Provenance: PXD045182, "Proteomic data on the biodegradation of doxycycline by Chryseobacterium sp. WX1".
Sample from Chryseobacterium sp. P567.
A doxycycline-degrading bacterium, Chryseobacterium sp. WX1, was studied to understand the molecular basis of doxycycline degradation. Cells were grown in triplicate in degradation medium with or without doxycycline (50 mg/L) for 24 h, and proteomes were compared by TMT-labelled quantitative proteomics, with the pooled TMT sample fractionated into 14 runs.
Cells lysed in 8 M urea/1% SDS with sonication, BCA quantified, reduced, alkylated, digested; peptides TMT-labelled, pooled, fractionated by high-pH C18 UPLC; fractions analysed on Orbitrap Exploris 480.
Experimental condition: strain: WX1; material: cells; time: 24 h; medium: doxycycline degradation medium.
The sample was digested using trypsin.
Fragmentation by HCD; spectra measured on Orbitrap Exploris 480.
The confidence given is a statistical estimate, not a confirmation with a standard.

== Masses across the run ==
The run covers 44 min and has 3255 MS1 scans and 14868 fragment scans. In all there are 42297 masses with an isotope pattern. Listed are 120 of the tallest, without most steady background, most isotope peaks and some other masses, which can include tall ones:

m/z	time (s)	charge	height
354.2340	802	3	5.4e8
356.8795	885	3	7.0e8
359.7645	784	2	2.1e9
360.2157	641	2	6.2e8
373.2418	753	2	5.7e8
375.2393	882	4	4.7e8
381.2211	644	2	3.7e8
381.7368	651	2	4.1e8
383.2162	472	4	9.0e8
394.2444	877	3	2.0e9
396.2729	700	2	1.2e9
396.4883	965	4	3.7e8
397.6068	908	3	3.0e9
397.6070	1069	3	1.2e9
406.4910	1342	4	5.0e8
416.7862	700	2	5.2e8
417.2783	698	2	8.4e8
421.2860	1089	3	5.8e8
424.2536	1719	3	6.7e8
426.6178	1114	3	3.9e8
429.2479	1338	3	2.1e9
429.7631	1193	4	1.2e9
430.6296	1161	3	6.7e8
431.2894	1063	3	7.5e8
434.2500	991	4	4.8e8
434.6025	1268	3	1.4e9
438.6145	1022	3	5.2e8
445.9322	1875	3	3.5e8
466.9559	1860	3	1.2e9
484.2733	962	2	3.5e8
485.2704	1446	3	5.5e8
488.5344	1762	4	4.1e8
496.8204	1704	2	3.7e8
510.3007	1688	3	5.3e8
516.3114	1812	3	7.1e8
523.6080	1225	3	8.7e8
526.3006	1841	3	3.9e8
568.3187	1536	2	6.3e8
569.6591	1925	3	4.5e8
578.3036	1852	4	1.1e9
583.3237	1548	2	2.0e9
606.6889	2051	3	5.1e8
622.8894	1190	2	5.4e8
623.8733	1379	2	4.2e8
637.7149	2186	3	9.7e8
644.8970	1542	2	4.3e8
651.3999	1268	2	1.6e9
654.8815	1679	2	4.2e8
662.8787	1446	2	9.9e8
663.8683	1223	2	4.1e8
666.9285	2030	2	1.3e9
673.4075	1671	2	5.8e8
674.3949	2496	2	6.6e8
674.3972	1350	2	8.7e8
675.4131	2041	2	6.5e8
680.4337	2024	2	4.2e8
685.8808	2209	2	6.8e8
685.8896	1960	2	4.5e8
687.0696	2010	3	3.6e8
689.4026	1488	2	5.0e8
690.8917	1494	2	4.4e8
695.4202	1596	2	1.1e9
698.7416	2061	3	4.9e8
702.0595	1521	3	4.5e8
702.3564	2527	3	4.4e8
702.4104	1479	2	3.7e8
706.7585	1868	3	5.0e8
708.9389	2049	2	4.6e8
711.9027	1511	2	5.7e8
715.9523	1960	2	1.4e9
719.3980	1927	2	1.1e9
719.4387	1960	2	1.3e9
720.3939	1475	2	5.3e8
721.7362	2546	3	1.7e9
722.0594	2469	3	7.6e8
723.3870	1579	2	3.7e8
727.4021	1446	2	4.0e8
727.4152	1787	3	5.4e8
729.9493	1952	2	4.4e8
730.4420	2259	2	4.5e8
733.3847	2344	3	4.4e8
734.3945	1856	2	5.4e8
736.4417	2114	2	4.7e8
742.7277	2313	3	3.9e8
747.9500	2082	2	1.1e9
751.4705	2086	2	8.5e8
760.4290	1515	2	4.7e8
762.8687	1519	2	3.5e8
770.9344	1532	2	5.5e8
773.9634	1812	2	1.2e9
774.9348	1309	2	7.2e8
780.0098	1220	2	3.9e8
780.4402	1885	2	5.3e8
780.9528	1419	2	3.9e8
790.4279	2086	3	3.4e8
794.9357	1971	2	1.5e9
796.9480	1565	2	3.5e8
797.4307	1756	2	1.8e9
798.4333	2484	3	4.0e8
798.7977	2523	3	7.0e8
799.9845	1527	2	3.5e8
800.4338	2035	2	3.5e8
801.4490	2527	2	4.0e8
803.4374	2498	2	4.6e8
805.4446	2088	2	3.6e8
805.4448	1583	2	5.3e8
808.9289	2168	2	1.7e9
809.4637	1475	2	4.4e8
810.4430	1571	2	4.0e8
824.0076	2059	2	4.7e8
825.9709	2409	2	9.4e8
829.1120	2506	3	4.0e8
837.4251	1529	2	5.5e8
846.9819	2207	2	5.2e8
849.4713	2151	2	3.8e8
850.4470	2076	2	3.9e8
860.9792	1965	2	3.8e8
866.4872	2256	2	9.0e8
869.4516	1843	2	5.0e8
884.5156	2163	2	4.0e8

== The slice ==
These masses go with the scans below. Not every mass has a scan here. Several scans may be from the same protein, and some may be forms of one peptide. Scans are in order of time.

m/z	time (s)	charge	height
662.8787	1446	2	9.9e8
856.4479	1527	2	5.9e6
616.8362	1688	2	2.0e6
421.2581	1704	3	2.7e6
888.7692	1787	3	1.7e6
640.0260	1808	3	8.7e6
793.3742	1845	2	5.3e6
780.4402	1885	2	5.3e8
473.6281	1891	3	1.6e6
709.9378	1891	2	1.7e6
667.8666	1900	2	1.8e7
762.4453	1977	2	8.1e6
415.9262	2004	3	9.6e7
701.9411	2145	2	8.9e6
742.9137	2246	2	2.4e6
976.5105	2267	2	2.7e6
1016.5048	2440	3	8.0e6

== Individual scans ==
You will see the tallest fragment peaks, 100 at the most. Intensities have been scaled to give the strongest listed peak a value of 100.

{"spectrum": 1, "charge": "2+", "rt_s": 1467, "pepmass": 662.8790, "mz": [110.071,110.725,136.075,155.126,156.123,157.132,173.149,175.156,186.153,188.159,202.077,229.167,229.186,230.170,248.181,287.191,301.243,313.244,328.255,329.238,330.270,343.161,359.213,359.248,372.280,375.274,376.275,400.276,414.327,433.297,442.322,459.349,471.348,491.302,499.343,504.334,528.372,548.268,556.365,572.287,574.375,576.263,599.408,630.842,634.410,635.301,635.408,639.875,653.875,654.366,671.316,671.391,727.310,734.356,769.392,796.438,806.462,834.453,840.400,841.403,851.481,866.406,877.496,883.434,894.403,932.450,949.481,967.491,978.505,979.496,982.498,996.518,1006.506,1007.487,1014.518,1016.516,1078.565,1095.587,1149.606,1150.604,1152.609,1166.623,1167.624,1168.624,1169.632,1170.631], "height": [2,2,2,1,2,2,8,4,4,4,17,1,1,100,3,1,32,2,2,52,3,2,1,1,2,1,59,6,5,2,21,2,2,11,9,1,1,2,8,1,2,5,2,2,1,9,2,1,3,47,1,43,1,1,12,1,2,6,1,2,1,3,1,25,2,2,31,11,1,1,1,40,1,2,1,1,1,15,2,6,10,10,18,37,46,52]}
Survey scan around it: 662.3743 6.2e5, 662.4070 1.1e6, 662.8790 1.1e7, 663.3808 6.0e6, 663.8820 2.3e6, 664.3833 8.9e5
Annotated peaks: 376.275 -> y1 +K[TMT6plex]; 491.302 -> y2 +D; 654.366 -> y3 +Y; 769.392 -> y4 +D; 883.434 -> y5 +N; 996.518 -> y6 +I; 329.238 -> b1 +[TMT6plex]-V; 442.322 -> b2 +I; 556.365 -> b3 +N; 671.391 -> b4 +D; 834.453 -> b5 +Y; 949.481 -> b6 +D; 359.248 -> y1-NH3; 866.406 -> y5-NH3; 978.505 -> y6-H2O; 979.496 -> y6-NH3; 932.450 -> b6-NH3; 301.243 -> a1; 414.327 -> a2; 528.372 -> a3; 806.462 -> a5; 653.875 -> prec-H2O^2; 343.161 -> IND internal; 136.075 -> imm(Y); 230.170 -> cleaved tag
Candidate: [TMT6plex]-VINDYDK[TMT6plex] (prob. 0.90)
From: OmpA-like domain-containing protein (EU348_01860, A0A411DI26, Chryseobacterium indologenes)

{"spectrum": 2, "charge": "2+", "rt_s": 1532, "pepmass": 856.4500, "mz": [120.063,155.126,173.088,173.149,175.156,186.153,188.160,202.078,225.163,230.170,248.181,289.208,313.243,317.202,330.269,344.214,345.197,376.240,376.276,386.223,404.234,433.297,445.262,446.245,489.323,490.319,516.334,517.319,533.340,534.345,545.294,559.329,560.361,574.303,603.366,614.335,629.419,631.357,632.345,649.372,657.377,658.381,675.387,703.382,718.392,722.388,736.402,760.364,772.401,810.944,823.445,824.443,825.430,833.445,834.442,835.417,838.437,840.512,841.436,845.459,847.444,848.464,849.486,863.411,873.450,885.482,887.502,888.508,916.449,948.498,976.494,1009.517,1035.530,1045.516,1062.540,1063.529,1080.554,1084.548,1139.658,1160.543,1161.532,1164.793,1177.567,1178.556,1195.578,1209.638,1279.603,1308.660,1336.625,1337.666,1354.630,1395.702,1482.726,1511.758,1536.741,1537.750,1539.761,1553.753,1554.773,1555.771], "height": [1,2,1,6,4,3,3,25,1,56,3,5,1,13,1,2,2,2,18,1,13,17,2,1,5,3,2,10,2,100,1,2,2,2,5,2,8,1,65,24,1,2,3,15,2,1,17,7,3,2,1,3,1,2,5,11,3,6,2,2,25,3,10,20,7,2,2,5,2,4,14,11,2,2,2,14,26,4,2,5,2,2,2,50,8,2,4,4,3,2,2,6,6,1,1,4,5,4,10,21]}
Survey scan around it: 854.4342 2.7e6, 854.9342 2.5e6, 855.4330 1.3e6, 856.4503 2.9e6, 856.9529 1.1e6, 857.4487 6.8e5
Annotated peaks: 376.276 -> y1 +K[TMT6plex]; 433.297 -> y2 +G; 534.345 -> y3 +T; 649.372 -> y4 +N[Deamidated]; 736.402 -> y5 +S; 849.486 -> y6 +L; 1009.517 -> y7 +C[Carbamidomethyl]; 1080.554 -> y8 +A; 1195.578 -> y9 +D; 1308.660 -> y10 +L; 1395.702 -> y11 +S; 317.202 -> b1 +[TMT6plex]-S; 404.234 -> b2 +S; 517.319 -> b3 +L; 632.345 -> b4 +D; 703.382 -> b5 +A; 863.411 -> b6 +C[Carbamidomethyl]; 976.494 -> b7 +L; 1063.529 -> b8 +S; 1178.556 -> b9 +N[Deamidated]; 1279.603 -> b10 +T; 1336.625 -> b11 +G; 516.334 -> y3-H2O; 631.357 -> y4-H2O; 718.392 -> y5-H2O; 1062.540 -> y8-H2O; 1177.567 -> y9-H2O; 386.223 -> b2-H2O; 614.335 -> b4-H2O; 1045.516 -> b8-H2O; 1160.543 -> b9-H2O; 1161.532 -> b9-NH3; 289.208 -> a1; 376.240 -> a2; 489.323 -> a3; 675.387 -> a5; 835.417 -> a6; 948.498 -> a7; 1035.530 -> a8; 847.444 -> prec-H2O^2; 230.170 -> cleaved tag
Candidate: [TMT6plex]-SSLDAC[Carbamidomethyl]LSN[Deamidated]TGK[TMT6plex] (prob. 0.99)
From: OmpA-like domain-containing protein (EU348_01860, A0A411DI26, Chryseobacterium indologenes)

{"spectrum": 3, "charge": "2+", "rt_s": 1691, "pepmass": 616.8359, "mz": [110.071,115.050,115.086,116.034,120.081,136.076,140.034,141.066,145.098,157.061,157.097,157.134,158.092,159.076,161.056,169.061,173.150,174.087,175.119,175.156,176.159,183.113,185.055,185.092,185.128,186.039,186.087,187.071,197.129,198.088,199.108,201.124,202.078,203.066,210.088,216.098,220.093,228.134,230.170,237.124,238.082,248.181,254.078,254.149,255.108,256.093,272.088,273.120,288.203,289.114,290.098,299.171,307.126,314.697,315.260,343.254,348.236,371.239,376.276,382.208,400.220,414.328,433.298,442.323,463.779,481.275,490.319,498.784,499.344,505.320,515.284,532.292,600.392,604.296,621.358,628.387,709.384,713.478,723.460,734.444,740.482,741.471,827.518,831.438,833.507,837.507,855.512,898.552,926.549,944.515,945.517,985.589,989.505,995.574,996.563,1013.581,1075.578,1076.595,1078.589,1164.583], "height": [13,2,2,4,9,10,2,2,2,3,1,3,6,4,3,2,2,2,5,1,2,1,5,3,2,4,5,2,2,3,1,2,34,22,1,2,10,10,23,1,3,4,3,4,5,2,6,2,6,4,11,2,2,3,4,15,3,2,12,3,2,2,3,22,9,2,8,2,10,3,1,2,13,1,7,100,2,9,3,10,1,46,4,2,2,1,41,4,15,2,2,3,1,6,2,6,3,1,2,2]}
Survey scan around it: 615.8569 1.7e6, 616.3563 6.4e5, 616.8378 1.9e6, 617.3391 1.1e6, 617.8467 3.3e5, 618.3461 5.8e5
Annotated peaks: 220.093 -> y2 +NS; 307.126 -> y3 +S; 343.254 -> b1 +[TMT6plex]-L; 442.323 -> b2 +V; 499.344 -> b3 +G; 628.387 -> b4 +E; 741.471 -> b5 +I; 855.512 -> b6 +N; 926.549 -> b7 +A; 1013.581 -> b8 +S; 203.066 -> y2-NH3; 289.114 -> y3-H2O; 290.098 -> y3-NH3; 723.460 -> b5-H2O; 837.507 -> b6-H2O; 995.574 -> b8-H2O; 996.563 -> b8-NH3; 315.260 -> a1; 414.328 -> a2; 600.392 -> a4; 713.478 -> a5; 827.518 -> a6; 898.552 -> a7; 985.589 -> a8; 141.066 -> AS-H2O internal; 157.097 -> VG internal; 158.092 -> NA-CO internal; 159.076 -> AS internal; 169.061 -> GE-H2O internal; 186.087 -> NA internal; 187.071 -> GE internal; 228.134 -> IN internal; 255.108 -> NAS-H2O internal; 273.120 -> NAS internal; 299.171 -> INA internal; 230.170 -> cleaved tag
Candidate: [TMT6plex]-LVGEINASNS (prob. 0.99)
From: OmpA-like domain-containing protein (EU348_01860, A0A411DI26, Chryseobacterium indologenes)

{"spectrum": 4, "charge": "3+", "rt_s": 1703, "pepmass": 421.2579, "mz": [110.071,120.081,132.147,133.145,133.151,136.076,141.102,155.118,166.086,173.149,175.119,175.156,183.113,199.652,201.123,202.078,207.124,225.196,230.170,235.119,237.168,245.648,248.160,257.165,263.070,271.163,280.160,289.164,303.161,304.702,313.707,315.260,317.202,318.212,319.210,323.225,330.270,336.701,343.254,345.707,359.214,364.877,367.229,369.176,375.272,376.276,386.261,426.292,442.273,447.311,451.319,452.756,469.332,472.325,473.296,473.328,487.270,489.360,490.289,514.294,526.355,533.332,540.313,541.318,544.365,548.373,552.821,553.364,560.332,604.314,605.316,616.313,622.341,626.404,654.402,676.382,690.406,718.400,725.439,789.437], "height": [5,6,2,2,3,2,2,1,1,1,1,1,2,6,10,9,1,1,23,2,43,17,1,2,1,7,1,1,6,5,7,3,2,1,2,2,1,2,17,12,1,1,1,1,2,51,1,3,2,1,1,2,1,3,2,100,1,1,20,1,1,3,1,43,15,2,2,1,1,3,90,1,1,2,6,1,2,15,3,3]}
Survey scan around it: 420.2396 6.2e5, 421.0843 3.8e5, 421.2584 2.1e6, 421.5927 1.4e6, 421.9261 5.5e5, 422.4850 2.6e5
Annotated peaks: 376.276 -> y1 +K[TMT6plex]; 473.328 -> y2 +P; 237.168 -> y2^2; 544.365 -> y3 +A; 343.254 -> b1 +[TMT6plex]-L; 490.289 -> b2 +M[Oxidation]; 605.316 -> b3 +D; 718.400 -> b4 +I; 789.437 -> b5 +A; 526.355 -> y3-H2O; 426.292 -> b2-CH4SO; 541.318 -> b3-CH4SO; 654.402 -> b4-CH4SO; 725.439 -> b5-CH4SO; 315.260 -> a1; 690.406 -> a4; 263.070 -> M[Oxidation]D internal; 230.170 -> cleaved tag
Candidate: [TMT6plex]-LM[Oxidation]DIAPK[TMT6plex] (prob. 0.99)
From: OmpA-like domain-containing protein (EU348_01860, A0A411DI26, Chryseobacterium indologenes)

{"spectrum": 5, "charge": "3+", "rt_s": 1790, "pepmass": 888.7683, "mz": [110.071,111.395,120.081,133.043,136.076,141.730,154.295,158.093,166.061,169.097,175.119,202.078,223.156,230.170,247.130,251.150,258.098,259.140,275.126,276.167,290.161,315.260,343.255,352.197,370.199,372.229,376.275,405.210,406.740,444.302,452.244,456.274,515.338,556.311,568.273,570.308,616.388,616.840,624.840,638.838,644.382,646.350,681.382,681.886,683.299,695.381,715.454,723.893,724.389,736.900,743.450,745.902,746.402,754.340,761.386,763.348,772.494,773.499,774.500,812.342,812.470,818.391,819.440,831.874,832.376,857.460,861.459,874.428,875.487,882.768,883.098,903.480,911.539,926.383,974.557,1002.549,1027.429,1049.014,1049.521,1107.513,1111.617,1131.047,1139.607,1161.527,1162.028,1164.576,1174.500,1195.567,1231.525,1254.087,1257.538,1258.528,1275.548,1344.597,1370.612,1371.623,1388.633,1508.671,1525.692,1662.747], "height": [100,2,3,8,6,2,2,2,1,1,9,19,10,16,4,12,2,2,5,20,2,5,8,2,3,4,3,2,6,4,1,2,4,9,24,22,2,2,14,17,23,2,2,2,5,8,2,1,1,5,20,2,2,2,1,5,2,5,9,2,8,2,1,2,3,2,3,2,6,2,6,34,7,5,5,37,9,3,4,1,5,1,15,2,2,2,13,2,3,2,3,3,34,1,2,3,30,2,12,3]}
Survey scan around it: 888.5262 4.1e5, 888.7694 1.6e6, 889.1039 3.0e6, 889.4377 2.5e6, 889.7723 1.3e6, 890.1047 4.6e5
Annotated peaks: 175.119 -> y1 +R; 276.167 -> y2 +T; 405.210 -> y3 +E; 568.273 -> y4 +Y; 683.299 -> y5 +D; 812.342 -> y6 +E; 926.383 -> y7 +N; 1027.429 -> y8 +T; 1174.500 -> y9 +F; 1275.548 -> y10 +T; 1388.633 -> y11 +L; 1525.692 -> y12 +H; 763.348 -> y12^2; 1662.747 -> y13 +H; 831.874 -> y13^2; 1161.527 -> y19^2; 343.255 -> b1 +[TMT6plex]-I; 444.302 -> b2 +T; 515.338 -> b3 +A; 644.382 -> b4 +E; 743.450 -> b5 +V; 903.480 -> b6 +C[Carbamidomethyl]; 1002.549 -> b7 +V; 1139.607 -> b8 +H; 570.308 -> b8^2; 638.838 -> b9^2 +H; 695.381 -> b10^2 +L; 745.902 -> b11^2 +T; 819.440 -> b12^2 +F; 1049.014 -> b16^2; 158.093 -> y1-NH3; 259.140 -> y2-NH3; 1257.538 -> y10-H2O; 1258.528 -> y10-NH3; 1370.612 -> y11-H2O; 1508.671 -> y12-NH3; 754.340 -> y12-H2O^2; 736.900 -> b11-H2O^2; 315.260 -> a1; 616.388 -> a4; 715.454 -> a5; 875.487 -> a6; 974.557 -> a7; 1111.617 -> a8; 882.768 -> prec-H2O^3; 883.098 -> prec-NH3^3; 223.156 -> HL-CO internal; 247.130 -> HH-CO internal; 251.150 -> HL internal; 275.126 -> HH internal; 352.197 -> HLT internal; 110.071 -> imm(H); 120.081 -> imm(F); 133.043 -> imm(C(cam)); 136.076 -> imm(Y); 230.170 -> cleaved tag; 746.402 -> b11^2 iso1; 832.376 -> y13^2 iso1; 1049.521 -> b16^2 iso1; 1162.028 -> y19^2 iso1; 1371.623 -> y11-H2O iso1
Candidate: [TMT6plex]-ITAEVC[Carbamidomethyl]VHHLTFTNEDYETR (prob. 0.99)
From: Dihydroorotase (EU348_19890, A0A411DSK7, Chryseobacterium indologenes)

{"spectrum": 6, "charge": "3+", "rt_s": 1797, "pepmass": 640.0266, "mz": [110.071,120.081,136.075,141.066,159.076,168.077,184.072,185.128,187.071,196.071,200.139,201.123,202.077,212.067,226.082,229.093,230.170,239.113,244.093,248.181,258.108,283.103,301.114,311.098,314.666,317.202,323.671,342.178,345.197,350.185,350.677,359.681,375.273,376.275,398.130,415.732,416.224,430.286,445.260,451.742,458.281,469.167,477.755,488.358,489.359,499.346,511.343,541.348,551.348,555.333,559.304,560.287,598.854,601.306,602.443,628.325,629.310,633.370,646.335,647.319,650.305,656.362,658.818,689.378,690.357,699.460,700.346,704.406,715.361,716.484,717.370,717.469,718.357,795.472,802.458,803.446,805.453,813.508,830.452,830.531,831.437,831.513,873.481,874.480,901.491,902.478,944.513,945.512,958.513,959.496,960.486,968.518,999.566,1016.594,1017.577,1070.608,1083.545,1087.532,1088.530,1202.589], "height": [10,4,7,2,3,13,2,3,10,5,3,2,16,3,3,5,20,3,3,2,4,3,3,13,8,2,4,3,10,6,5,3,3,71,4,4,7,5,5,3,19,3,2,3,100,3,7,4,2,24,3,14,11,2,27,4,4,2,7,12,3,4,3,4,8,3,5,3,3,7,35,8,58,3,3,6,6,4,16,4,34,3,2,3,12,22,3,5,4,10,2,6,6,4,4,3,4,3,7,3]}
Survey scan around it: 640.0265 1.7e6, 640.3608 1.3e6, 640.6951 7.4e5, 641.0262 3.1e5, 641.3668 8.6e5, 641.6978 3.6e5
Annotated peaks: 376.275 -> y1 +K[TMT6plex]; 489.359 -> y2 +L; 602.443 -> y3 +L; 716.484 -> y4 +N; 830.531 -> y5 +N; 1016.594 -> y7 +GE; 317.202 -> b1 +[TMT6plex]-S; 445.260 -> b2 +Q; 560.287 -> b3 +N[Deamidated]; 647.319 -> b4 +S; 718.357 -> b5 +A; 831.437 -> b6 +L; 902.478 -> b7 +A; 959.496 -> b8 +G; 1202.589 -> b10 +EN; 699.460 -> y4-NH3; 813.508 -> y5-NH3; 999.566 -> y7-NH3; 1070.608 -> y8-NH3; 629.310 -> b4-H2O; 700.346 -> b5-H2O; 690.357 -> a5; 803.446 -> a6; 874.480 -> a7; 141.066 -> SA-H2O internal; 159.076 -> SA internal; 185.128 -> AL internal; 187.071 -> GE internal; 229.093 -> NN internal; 244.093 -> QN[Deamidated] internal; 258.108 -> AGE internal; 283.103 -> GEN-H2O internal; 301.114 -> GEN internal; 342.178 -> NNL internal; 230.170 -> cleaved tag
Candidate: [TMT6plex]-SQN[Deamidated]SALAGENNLLK[TMT6plex] (prob. 0.95)
From: OmpA-like domain-containing protein (EU348_01860, A0A411DI26, Chryseobacterium indologenes)

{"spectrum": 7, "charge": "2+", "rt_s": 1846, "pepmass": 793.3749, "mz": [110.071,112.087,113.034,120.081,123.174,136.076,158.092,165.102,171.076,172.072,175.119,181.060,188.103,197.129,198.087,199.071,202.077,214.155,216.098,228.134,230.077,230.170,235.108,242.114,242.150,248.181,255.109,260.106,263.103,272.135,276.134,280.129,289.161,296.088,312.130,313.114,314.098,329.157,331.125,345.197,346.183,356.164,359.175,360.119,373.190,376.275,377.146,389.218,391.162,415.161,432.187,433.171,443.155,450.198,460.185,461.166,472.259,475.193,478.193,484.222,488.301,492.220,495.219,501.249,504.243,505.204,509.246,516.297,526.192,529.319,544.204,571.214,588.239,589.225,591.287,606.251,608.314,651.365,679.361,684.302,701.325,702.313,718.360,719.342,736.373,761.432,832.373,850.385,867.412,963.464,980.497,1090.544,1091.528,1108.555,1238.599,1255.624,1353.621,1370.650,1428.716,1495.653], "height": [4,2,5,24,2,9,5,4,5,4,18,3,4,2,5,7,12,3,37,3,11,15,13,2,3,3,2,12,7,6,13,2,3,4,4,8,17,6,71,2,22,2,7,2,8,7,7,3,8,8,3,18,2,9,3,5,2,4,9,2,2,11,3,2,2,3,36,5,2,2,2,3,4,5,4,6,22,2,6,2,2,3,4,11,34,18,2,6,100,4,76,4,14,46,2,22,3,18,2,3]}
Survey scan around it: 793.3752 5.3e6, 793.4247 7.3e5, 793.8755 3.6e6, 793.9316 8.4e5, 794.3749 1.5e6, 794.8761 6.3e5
Annotated peaks: 175.119 -> y1 +R; 289.161 -> y2 +N; 346.183 -> y3 +G; 509.246 -> y4 +Y; 608.314 -> y5 +V; 736.373 -> y6 +Q; 867.412 -> y7 +M; 980.497 -> y8 +I; 1108.555 -> y9 +Q; 1255.624 -> y10 +F; 1370.650 -> y11 +D; 216.098 -> b2 +TN; 331.125 -> b3 +D; 478.193 -> b4 +F; 606.251 -> b5 +Q; 158.092 -> y1-NH3; 272.135 -> y2-NH3; 329.157 -> y3-NH3; 492.220 -> y4-NH3; 591.287 -> y5-NH3; 963.464 -> y8-NH3; 1091.528 -> y9-NH3; 1238.599 -> y10-NH3; 1353.621 -> y11-NH3; 198.087 -> b2-H2O; 199.071 -> b2-NH3; 313.114 -> b3-H2O; 314.098 -> b3-NH3; 460.185 -> b4-H2O; 461.166 -> b4-NH3; 588.239 -> b5-H2O; 589.225 -> b5-NH3; 701.325 -> b6-H2O; 702.313 -> b6-NH3; 832.373 -> b7-H2O; 188.103 -> a2; 450.198 -> a4; 172.072 -> GN internal; 214.155 -> QI-CO internal; 228.134 -> QV internal; 230.077 -> ND internal; 235.108 -> DF-CO internal; 242.150 -> QI internal; 260.106 -> MQ internal; 263.103 -> DF internal; 276.134 -> FQ internal; 359.175 -> MQV internal; 373.190 -> QIM internal; 377.146 -> NDF internal; 389.218 -> FQI internal; 391.162 -> DFQ internal; 472.259 -> IMQV internal; 501.249 -> QIMQ internal; 504.243 -> DFQI internal; 505.204 -> NDFQ internal; 112.087 -> imm(R-NH3); 120.081 -> imm(F); 136.076 -> imm(Y)
Candidate: TNDFQIMQVYGNR (prob. 0.99)
From: Alpha-2-macroglobulin domain-containing protein (EU348_02905, A0A411DIF3, Chryseobacterium indologenes)

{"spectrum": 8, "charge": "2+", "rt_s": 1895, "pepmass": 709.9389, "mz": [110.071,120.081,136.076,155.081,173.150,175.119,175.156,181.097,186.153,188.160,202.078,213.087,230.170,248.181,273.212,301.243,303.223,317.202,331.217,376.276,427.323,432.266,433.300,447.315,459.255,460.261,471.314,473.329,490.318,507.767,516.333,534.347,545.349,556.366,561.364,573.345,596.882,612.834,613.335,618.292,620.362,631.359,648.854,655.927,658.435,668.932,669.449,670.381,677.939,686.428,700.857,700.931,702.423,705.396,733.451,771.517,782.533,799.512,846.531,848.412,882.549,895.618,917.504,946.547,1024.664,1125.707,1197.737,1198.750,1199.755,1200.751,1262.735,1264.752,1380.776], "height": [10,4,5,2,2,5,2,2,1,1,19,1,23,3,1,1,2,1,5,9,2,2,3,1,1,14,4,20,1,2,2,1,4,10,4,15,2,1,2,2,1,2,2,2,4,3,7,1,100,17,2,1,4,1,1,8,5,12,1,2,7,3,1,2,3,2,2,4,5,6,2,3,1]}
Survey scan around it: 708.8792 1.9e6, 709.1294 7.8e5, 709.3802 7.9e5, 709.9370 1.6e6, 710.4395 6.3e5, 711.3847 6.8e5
Annotated peaks: 376.276 -> y1 +K[TMT6plex]; 473.329 -> y2 +P; 620.362 -> y3 +M[Oxidation]; 733.451 -> y4 +I; 846.531 -> y5 +I; 331.217 -> b1 +[TMT6plex]-T; 460.261 -> b2 +E; 573.345 -> b3 +I; 686.428 -> b4 +I; 799.512 -> b5 +I; 946.547 -> b6 +M[Oxidation]; 556.366 -> y3-CH4SO; 669.449 -> y4-CH4SO; 782.533 -> y5-CH4SO; 895.618 -> y6-CH4SO; 1024.664 -> y7-CH4SO; 882.549 -> b6-CH4SO; 303.223 -> a1; 432.266 -> a2; 545.349 -> a3; 658.435 -> a4; 771.517 -> a5; 677.939 -> prec-CH4SO^2; 700.931 -> prec-H2O^2; 230.170 -> cleaved tag
Candidate: [TMT6plex]-TEIIIM[Oxidation]PK[TMT6plex] (prob. 0.99)
From: OmpA-like domain-containing protein (EU348_01860, A0A411DI26, Chryseobacterium indologenes)

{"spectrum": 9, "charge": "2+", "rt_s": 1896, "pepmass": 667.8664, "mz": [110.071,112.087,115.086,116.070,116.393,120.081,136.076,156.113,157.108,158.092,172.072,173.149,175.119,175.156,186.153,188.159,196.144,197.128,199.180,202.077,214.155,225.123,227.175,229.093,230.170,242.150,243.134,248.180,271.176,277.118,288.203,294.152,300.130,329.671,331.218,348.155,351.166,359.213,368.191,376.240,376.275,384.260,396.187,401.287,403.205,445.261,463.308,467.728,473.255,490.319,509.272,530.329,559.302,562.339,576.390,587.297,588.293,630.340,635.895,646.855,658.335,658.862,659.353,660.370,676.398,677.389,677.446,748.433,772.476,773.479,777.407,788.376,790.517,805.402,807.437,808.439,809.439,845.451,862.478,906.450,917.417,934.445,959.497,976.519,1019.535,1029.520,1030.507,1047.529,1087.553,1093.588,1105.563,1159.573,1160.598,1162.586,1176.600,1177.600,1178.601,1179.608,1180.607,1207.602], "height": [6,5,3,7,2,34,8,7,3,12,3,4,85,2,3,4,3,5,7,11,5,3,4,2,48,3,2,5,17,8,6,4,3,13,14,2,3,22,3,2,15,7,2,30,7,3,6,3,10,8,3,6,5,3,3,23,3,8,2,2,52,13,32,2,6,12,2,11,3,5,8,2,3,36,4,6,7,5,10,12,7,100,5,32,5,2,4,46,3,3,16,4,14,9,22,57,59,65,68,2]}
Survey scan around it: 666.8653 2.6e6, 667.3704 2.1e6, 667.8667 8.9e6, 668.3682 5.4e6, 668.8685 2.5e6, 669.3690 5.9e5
Annotated peaks: 175.119 -> y1 +R; 288.203 -> y2 +I; 401.287 -> y3 +L; 530.329 -> y4 +E; 748.433 -> y6 +AF; 862.478 -> y7 +N; 976.519 -> y8 +N; 359.213 -> b1 +[TMT6plex]-E; 473.255 -> b2 +N; 587.297 -> b3 +N; 658.335 -> b4 +A; 805.402 -> b5 +F; 934.445 -> b6 +E; 1047.529 -> b7 +L; 157.108 -> y1-H2O; 158.092 -> y1-NH3; 271.176 -> y2-NH3; 384.260 -> y3-NH3; 660.370 -> y5-NH3; 845.451 -> y7-NH3; 959.497 -> y8-NH3; 788.376 -> b5-NH3; 917.417 -> b6-NH3; 1029.520 -> b7-H2O; 1030.507 -> b7-NH3; 331.218 -> a1; 445.261 -> a2; 559.302 -> a3; 630.340 -> a4; 777.407 -> a5; 906.450 -> a6; 1019.535 -> a7; 658.862 -> prec-H2O^2; 659.353 -> prec-NH3^2; 199.180 -> LI-CO internal; 225.123 -> EL-H2O internal; 227.175 -> LI internal; 229.093 -> NN internal; 243.134 -> EL internal; 277.118 -> FE internal; 300.130 -> NNA internal; 348.155 -> AFE internal; 112.087 -> imm(R-NH3); 120.081 -> imm(F); 230.170 -> cleaved tag
Candidate: [TMT6plex]-ENNAFELIR (prob. 0.99)
From: Alpha-2-macroglobulin domain-containing protein (EU348_02905, A0A411DIF3, Chryseobacterium indologenes)

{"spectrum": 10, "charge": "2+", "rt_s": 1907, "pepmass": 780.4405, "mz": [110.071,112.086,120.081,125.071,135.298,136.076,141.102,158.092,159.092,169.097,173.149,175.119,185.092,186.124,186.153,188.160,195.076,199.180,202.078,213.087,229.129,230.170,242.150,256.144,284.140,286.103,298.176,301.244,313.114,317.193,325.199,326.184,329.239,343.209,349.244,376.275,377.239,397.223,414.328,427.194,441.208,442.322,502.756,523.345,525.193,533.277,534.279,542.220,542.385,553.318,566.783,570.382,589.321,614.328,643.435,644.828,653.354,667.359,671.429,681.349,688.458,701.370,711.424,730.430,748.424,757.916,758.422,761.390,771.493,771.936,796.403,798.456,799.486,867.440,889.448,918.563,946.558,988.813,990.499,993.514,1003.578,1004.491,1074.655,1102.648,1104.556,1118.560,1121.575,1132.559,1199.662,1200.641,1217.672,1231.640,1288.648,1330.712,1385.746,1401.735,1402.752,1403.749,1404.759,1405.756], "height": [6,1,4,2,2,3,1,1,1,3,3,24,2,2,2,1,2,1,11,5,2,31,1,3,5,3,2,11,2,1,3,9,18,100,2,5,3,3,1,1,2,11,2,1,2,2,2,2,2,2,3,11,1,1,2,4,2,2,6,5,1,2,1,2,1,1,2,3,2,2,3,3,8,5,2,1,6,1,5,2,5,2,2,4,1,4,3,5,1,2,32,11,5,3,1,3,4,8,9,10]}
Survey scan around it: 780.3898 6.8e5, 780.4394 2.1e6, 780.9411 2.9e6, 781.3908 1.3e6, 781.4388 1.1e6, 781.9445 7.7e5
Annotated peaks: 175.119 -> y1 +R; 343.209 -> y3 +PA; 614.328 -> y6 +GVD; 761.390 -> y7 +F; 889.448 -> y8 +Q; 990.499 -> y9 +T; 1118.560 -> y10 +Q; 1231.640 -> y11 +L; 329.239 -> b1 +[TMT6plex]-V; 442.322 -> b2 +L; 570.382 -> b3 +Q; 671.429 -> b4 +T; 799.486 -> b5 +Q; 946.558 -> b6 +F; 1003.578 -> b7 +G; 1102.648 -> b8 +V; 1217.672 -> b9 +D; 158.092 -> y1-NH3; 229.129 -> y2-NH3; 325.199 -> y3-H2O; 326.184 -> y3-NH3; 441.208 -> y4-NH3; 1199.662 -> b9-H2O; 1200.641 -> b9-NH3; 301.244 -> a1; 414.328 -> a2; 542.385 -> a3; 643.435 -> a4; 771.493 -> a5; 918.563 -> a6; 1074.655 -> a8; 141.102 -> PA-CO internal; 169.097 -> PA internal; 185.092 -> DP-CO internal; 213.087 -> DP internal; 242.150 -> LQ internal; 112.086 -> imm(R-NH3); 120.081 -> imm(F); 230.170 -> cleaved tag
Candidate: [TMT6plex]-VLQTQFGVDPAR (prob. 0.99)
From: OmpA-like domain-containing protein (EU348_01860, A0A411DI26, Chryseobacterium indologenes)

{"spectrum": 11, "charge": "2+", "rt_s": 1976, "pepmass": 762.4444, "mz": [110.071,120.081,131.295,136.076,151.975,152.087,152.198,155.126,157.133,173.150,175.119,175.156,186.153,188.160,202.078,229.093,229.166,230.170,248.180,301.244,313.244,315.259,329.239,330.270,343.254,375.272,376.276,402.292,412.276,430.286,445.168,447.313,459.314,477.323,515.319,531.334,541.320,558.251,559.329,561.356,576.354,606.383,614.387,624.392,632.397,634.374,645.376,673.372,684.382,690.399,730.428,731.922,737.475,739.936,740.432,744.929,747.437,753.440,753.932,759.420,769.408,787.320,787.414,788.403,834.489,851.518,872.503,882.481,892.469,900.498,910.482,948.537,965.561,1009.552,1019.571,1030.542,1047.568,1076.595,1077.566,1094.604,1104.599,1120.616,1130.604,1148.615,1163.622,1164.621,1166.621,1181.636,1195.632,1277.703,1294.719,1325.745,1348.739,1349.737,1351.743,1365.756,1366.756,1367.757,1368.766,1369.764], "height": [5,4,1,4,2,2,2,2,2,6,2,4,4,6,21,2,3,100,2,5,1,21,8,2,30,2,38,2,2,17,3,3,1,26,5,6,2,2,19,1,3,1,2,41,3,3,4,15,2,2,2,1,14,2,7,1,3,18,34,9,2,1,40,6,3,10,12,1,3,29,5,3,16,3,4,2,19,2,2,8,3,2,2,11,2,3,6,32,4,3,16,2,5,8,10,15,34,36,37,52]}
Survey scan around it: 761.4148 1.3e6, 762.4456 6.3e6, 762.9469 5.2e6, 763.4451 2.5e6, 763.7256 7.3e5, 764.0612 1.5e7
Annotated peaks: 376.276 -> y1 +K[TMT6plex]; 477.323 -> y2 +T; 624.392 -> y3 +F; 737.475 -> y4 +I; 851.518 -> y5 +N; 965.561 -> y6 +N; 1094.604 -> y7 +E; 1181.636 -> y8 +S; 343.254 -> b1 +[TMT6plex]-L; 430.286 -> b2 +S; 559.329 -> b3 +E; 673.372 -> b4 +N; 787.414 -> b5 +N; 900.498 -> b6 +I; 1047.568 -> b7 +F; 1148.615 -> b8 +T; 459.314 -> y2-H2O; 606.383 -> y3-H2O; 834.489 -> y5-NH3; 948.537 -> y6-NH3; 1076.595 -> y7-H2O; 1163.622 -> y8-H2O; 412.276 -> b2-H2O; 541.320 -> b3-H2O; 769.408 -> b5-H2O; 882.481 -> b6-H2O; 1030.542 -> b7-NH3; 1130.604 -> b8-H2O; 315.259 -> a1; 402.292 -> a2; 531.334 -> a3; 645.376 -> a4; 759.420 -> a5; 872.503 -> a6; 1019.571 -> a7; 1120.616 -> a8; 753.440 -> prec-H2O^2; 753.932 -> prec-NH3^2; 229.093 -> NN internal; 445.168 -> SENN internal; 120.081 -> imm(F); 230.170 -> cleaved tag
Candidate: [TMT6plex]-LSENNIFTK[TMT6plex] (prob. 0.99)
From: Alpha-2-macroglobulin domain-containing protein (EU348_02905, A0A411DIF3, Chryseobacterium indologenes)

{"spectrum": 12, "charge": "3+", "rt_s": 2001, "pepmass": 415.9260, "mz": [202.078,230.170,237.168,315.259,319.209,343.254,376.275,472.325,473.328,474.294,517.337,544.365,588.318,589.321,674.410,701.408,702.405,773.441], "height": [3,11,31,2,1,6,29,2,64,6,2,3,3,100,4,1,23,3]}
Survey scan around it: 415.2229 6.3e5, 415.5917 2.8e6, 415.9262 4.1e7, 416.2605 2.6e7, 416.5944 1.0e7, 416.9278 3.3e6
Compared with scan 4, the neutral mass is about 16.00 Da lighter. Recurring here: scan 4's b1, y1, y2, y2^2 and y3. Moved by the same mass: that scan's b2 to 474.294, b3 to 589.321, b4 to 702.405, b5 to 773.441.
Annotated peaks: 376.275 -> y1 +K[TMT6plex]; 473.328 -> y2 +P; 237.168 -> y2^2; 544.365 -> y3 +A; 343.254 -> b1 +[TMT6plex]-L; 474.294 -> b2 +M; 589.321 -> b3 +D; 702.405 -> b4 +I; 773.441 -> b5 +A; 315.259 -> a1; 674.410 -> a4; 230.170 -> cleaved tag
Candidate: [TMT6plex]-LMDIAPK[TMT6plex] (prob. 0.99)
From: OmpA-like domain-containing protein (EU348_01860, A0A411DI26, Chryseobacterium indologenes)

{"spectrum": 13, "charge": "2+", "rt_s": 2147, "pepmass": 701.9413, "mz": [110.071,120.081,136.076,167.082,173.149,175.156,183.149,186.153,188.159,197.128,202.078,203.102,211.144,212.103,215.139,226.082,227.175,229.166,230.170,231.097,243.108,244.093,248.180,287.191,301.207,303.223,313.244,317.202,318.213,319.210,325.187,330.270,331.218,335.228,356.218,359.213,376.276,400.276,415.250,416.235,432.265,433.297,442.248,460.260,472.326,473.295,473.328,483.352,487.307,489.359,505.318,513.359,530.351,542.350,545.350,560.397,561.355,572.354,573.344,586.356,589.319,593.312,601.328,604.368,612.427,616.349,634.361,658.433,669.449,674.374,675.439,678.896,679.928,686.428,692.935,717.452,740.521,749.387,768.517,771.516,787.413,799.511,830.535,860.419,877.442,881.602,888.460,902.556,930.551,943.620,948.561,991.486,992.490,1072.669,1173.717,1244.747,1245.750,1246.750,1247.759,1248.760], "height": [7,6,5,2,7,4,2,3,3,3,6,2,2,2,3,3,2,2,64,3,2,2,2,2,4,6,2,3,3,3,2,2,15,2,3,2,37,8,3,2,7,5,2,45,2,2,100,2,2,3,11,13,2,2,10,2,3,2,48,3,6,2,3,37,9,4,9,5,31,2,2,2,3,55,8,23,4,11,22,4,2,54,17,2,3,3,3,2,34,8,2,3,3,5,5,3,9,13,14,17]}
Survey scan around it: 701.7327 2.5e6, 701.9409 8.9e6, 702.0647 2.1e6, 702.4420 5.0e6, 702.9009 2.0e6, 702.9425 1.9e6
Relative to scan 8, this peptide measures about 16.00 Da lighter. The peaks in common include that scan's b1, b2, b3, b4, b5, y1 and y2. Shifted by that mass: scan 8's b6 to 930.551, y3 to 604.368, y4 to 717.452, y5 to 830.535.
Annotated peaks: 376.276 -> y1 +K[TMT6plex]; 473.328 -> y2 +P; 604.368 -> y3 +M; 717.452 -> y4 +I; 830.535 -> y5 +I; 943.620 -> y6 +I; 1072.669 -> y7 +E; 331.218 -> b1 +[TMT6plex]-T; 460.260 -> b2 +E; 573.344 -> b3 +I; 686.428 -> b4 +I; 799.511 -> b5 +I; 930.551 -> b6 +M; 586.356 -> y3-H2O; 442.248 -> b2-H2O; 303.223 -> a1; 432.265 -> a2; 545.350 -> a3; 658.433 -> a4; 771.516 -> a5; 902.556 -> a6; 692.935 -> prec-H2O^2; 227.175 -> II internal; 356.218 -> EII internal; 230.170 -> cleaved tag
Candidate: [TMT6plex]-TEIIIMPK[TMT6plex] (prob. 0.99)
From: OmpA-like domain-containing protein (EU348_01860, A0A411DI26, Chryseobacterium indologenes)

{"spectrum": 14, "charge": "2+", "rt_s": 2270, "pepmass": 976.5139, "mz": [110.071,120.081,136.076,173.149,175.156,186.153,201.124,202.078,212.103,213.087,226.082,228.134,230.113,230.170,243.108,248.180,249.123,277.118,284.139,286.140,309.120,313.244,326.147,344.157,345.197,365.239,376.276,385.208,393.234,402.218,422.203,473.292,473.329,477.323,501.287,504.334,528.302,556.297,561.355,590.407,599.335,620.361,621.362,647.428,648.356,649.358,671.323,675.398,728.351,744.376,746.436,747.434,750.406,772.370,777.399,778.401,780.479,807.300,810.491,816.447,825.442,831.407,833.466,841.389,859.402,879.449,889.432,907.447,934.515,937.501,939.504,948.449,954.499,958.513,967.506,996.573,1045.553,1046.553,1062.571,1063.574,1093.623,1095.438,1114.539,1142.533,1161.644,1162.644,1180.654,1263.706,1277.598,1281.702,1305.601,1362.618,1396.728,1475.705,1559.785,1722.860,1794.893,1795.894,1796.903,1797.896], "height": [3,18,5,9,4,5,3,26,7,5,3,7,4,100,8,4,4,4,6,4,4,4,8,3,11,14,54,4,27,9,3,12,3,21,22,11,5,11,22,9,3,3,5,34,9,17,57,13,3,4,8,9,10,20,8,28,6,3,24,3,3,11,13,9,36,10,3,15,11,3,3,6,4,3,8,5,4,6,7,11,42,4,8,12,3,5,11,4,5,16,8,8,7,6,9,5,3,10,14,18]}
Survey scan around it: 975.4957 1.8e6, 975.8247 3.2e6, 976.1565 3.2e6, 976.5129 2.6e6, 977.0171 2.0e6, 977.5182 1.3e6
Annotated peaks: 376.276 -> y1 +K[TMT6plex]; 477.323 -> y2 +T; 590.407 -> y3 +L; 647.428 -> y4 +G; 810.491 -> y5 +Y; 996.573 -> y6 +W; 1093.623 -> y7 +P; 1180.654 -> y8 +S; 1281.702 -> y9 +T; 1396.728 -> y10 +D; 1559.785 -> y11 +Y; 393.234 -> b1 +[TMT6plex]-Y; 556.297 -> b2 +Y; 671.323 -> b3 +D; 772.370 -> b4 +T; 859.402 -> b5 +S; 1142.533 -> b7 +PW; 1305.601 -> b8 +Y; 1362.618 -> b9 +G; 1475.705 -> b10 +L; 1162.644 -> y8-H2O; 841.389 -> b5-H2O; 365.239 -> a1; 528.302 -> a2; 744.376 -> a4; 831.407 -> a5; 1114.539 -> a7; 1277.598 -> a8; 967.506 -> prec-H2O^2; 284.139 -> PW internal; 286.140 -> TSP internal; 136.076 -> imm(Y); 230.170 -> cleaved tag
Candidate: [TMT6plex]-YYDTSPWYGLTK[TMT6plex] (prob. 0.99)
From: Aldo/keto reductase (EU348_07755, A0A411DL31, Chryseobacterium indologenes)

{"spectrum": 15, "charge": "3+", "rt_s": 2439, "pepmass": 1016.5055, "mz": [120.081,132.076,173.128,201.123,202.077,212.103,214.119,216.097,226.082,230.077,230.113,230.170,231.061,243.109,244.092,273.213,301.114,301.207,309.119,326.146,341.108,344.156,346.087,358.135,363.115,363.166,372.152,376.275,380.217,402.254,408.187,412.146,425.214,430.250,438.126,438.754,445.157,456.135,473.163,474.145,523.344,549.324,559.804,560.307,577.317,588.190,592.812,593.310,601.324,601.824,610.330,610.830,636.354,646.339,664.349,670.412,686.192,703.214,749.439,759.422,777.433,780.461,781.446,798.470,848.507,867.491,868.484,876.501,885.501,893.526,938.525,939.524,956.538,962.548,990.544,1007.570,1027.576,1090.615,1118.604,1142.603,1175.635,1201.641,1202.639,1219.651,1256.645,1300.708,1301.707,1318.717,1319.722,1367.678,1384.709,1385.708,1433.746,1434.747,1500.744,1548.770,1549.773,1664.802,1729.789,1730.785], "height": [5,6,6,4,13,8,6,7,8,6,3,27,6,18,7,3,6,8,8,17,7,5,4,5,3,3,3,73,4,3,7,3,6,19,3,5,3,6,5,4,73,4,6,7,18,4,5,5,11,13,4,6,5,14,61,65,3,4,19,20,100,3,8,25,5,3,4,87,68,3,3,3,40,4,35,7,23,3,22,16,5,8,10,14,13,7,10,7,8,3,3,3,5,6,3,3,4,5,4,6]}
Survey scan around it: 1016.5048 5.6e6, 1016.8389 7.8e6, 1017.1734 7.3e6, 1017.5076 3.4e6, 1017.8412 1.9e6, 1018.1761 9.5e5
Annotated peaks: 376.275 -> y1 +K[TMT6plex]; 523.344 -> y2 +F; 670.412 -> y3 +F; 798.470 -> y4 +Q; 885.501 -> y5 +S; 956.538 -> y6 +A; 1027.576 -> y7 +A; 1142.603 -> y8 +D; 1256.645 -> y9 +N; 1384.709 -> y10 +Q; 1729.789 -> y13 +DDD; 301.207 -> b1 +[TMT6plex]-A; 430.250 -> b2 +E; 577.317 -> b3 +F; 664.349 -> b4 +S; 777.433 -> b5 +I; 876.501 -> b6 +V; 990.544 -> b7 +N; 1118.604 -> b8 +Q; 1219.651 -> b9 +T; 1318.717 -> b10 +V; 1433.746 -> b11 +D; 1548.770 -> b12 +D; 780.461 -> y4-H2O; 781.446 -> y4-NH3; 867.491 -> y5-H2O; 868.484 -> y5-NH3; 938.525 -> y6-H2O; 1367.678 -> y10-NH3; 646.339 -> b4-H2O; 759.422 -> b5-H2O; 1201.641 -> b9-H2O; 1300.708 -> b10-H2O; 273.213 -> a1; 402.254 -> a2; 549.324 -> a3; 636.354 -> a4; 749.439 -> a5; 848.507 -> a6; 962.548 -> a7; 1090.615 -> a8; 173.128 -> SI-CO internal; 201.123 -> SI internal; 212.103 -> QT-H2O internal; 214.119 -> VN internal; 216.097 -> SQ internal; 230.077 -> ND internal; 230.113 -> QT internal; 231.061 -> DD internal; 243.109 -> NQ internal; 244.092 -> DQ internal; 301.114 -> NDA internal; 326.146 -> NQT-H2O internal; 344.156 -> NQT internal; 346.087 -> DDD internal; 358.135 -> DQN internal; 363.166 -> SQF internal; 372.152 -> NDAA internal; 445.157 -> VDDD internal; 473.163 -> DDQN internal; 474.145 -> DDDQ internal; 120.081 -> imm(F); 230.170 -> cleaved tag; 939.524 -> y6-H2O iso1; 1202.639 -> b9-H2O iso1; 1301.707 -> b10-H2O iso1; 1319.722 -> b10 iso1; 1385.708 -> y10 iso1; 1434.747 -> b11 iso1; 1549.773 -> b12 iso1; 1730.785 -> y13 iso1
Candidate: [TMT6plex]-AEFSIVNQTVDDDQNDAASQFFK[TMT6plex] (prob. 0.99)
From: Alpha-2-macroglobulin domain-containing protein (EU348_02905, A0A411DIF3, Chryseobacterium indologenes)

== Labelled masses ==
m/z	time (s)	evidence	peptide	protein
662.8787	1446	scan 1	[TMT6plex]-VINDYDK[TMT6plex]	OmpA-like domain-containing protein (A0A411DI26)
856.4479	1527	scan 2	[TMT6plex]-SSLDAC[Carbamidomethyl]LSN[Deamidated]TGK[TMT6plex]	OmpA-like domain-containing protein (A0A411DI26)
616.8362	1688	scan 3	[TMT6plex]-LVGEINASNS	OmpA-like domain-containing protein (A0A411DI26)
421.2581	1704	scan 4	[TMT6plex]-LM[Oxidation]DIAPK[TMT6plex]	OmpA-like domain-containing protein (A0A411DI26)
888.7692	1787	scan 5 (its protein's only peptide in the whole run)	[TMT6plex]-ITAEVC[Carbamidomethyl]VHHLTFTNEDYETR	Dihydroorotase (A0A411DSK7) (rests on one peptide)
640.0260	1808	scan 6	[TMT6plex]-SQN[Deamidated]SALAGENNLLK[TMT6plex]	OmpA-like domain-containing protein (A0A411DI26)
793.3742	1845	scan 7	TNDFQIMQVYGNR	Alpha-2-macroglobulin domain-containing protein (A0A411DIF3)
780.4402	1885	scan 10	[TMT6plex]-VLQTQFGVDPAR	OmpA-like domain-containing protein (A0A411DI26)
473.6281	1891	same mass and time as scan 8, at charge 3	[TMT6plex]-TEIIIM[Oxidation]PK[TMT6plex]	OmpA-like domain-containing protein (A0A411DI26)
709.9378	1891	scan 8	[TMT6plex]-TEIIIM[Oxidation]PK[TMT6plex]	OmpA-like domain-containing protein (A0A411DI26)
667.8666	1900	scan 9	[TMT6plex]-ENNAFELIR	Alpha-2-macroglobulin domain-containing protein (A0A411DIF3)
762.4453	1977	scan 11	[TMT6plex]-LSENNIFTK[TMT6plex]	Alpha-2-macroglobulin domain-containing protein (A0A411DIF3)
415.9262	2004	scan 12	[TMT6plex]-LMDIAPK[TMT6plex]	OmpA-like domain-containing protein (A0A411DI26)
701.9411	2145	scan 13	[TMT6plex]-TEIIIMPK[TMT6plex]	OmpA-like domain-containing protein (A0A411DI26)
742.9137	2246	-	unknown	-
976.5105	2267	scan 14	[TMT6plex]-YYDTSPWYGLTK[TMT6plex]	Aldo/keto reductase (A0A411DL31)
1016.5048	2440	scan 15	[TMT6plex]-AEFSIVNQTVDDDQNDAASQFFK[TMT6plex]	Alpha-2-macroglobulin domain-containing protein (A0A411DIF3)

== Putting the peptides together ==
- Scans 1, 2, 3, 4, 6, 8, 10, 12 and 13: 7 peptides of OmpA-like domain-containing protein (EU348_01860, A0A411DI26, Chryseobacterium indologenes). These scans cover residues 51-64, 72-83, 91-100, 175-181, 218-229, 256-263 and 270-276 of its 277 residues.
- Scans 7, 9, 11 and 15: 4 peptides of Alpha-2-macroglobulin domain-containing protein (EU348_02905, A0A411DIF3, Chryseobacterium indologenes). These scans cover residues 59-67, 71-93, 205-213 and 522-534 of its 1977 residues.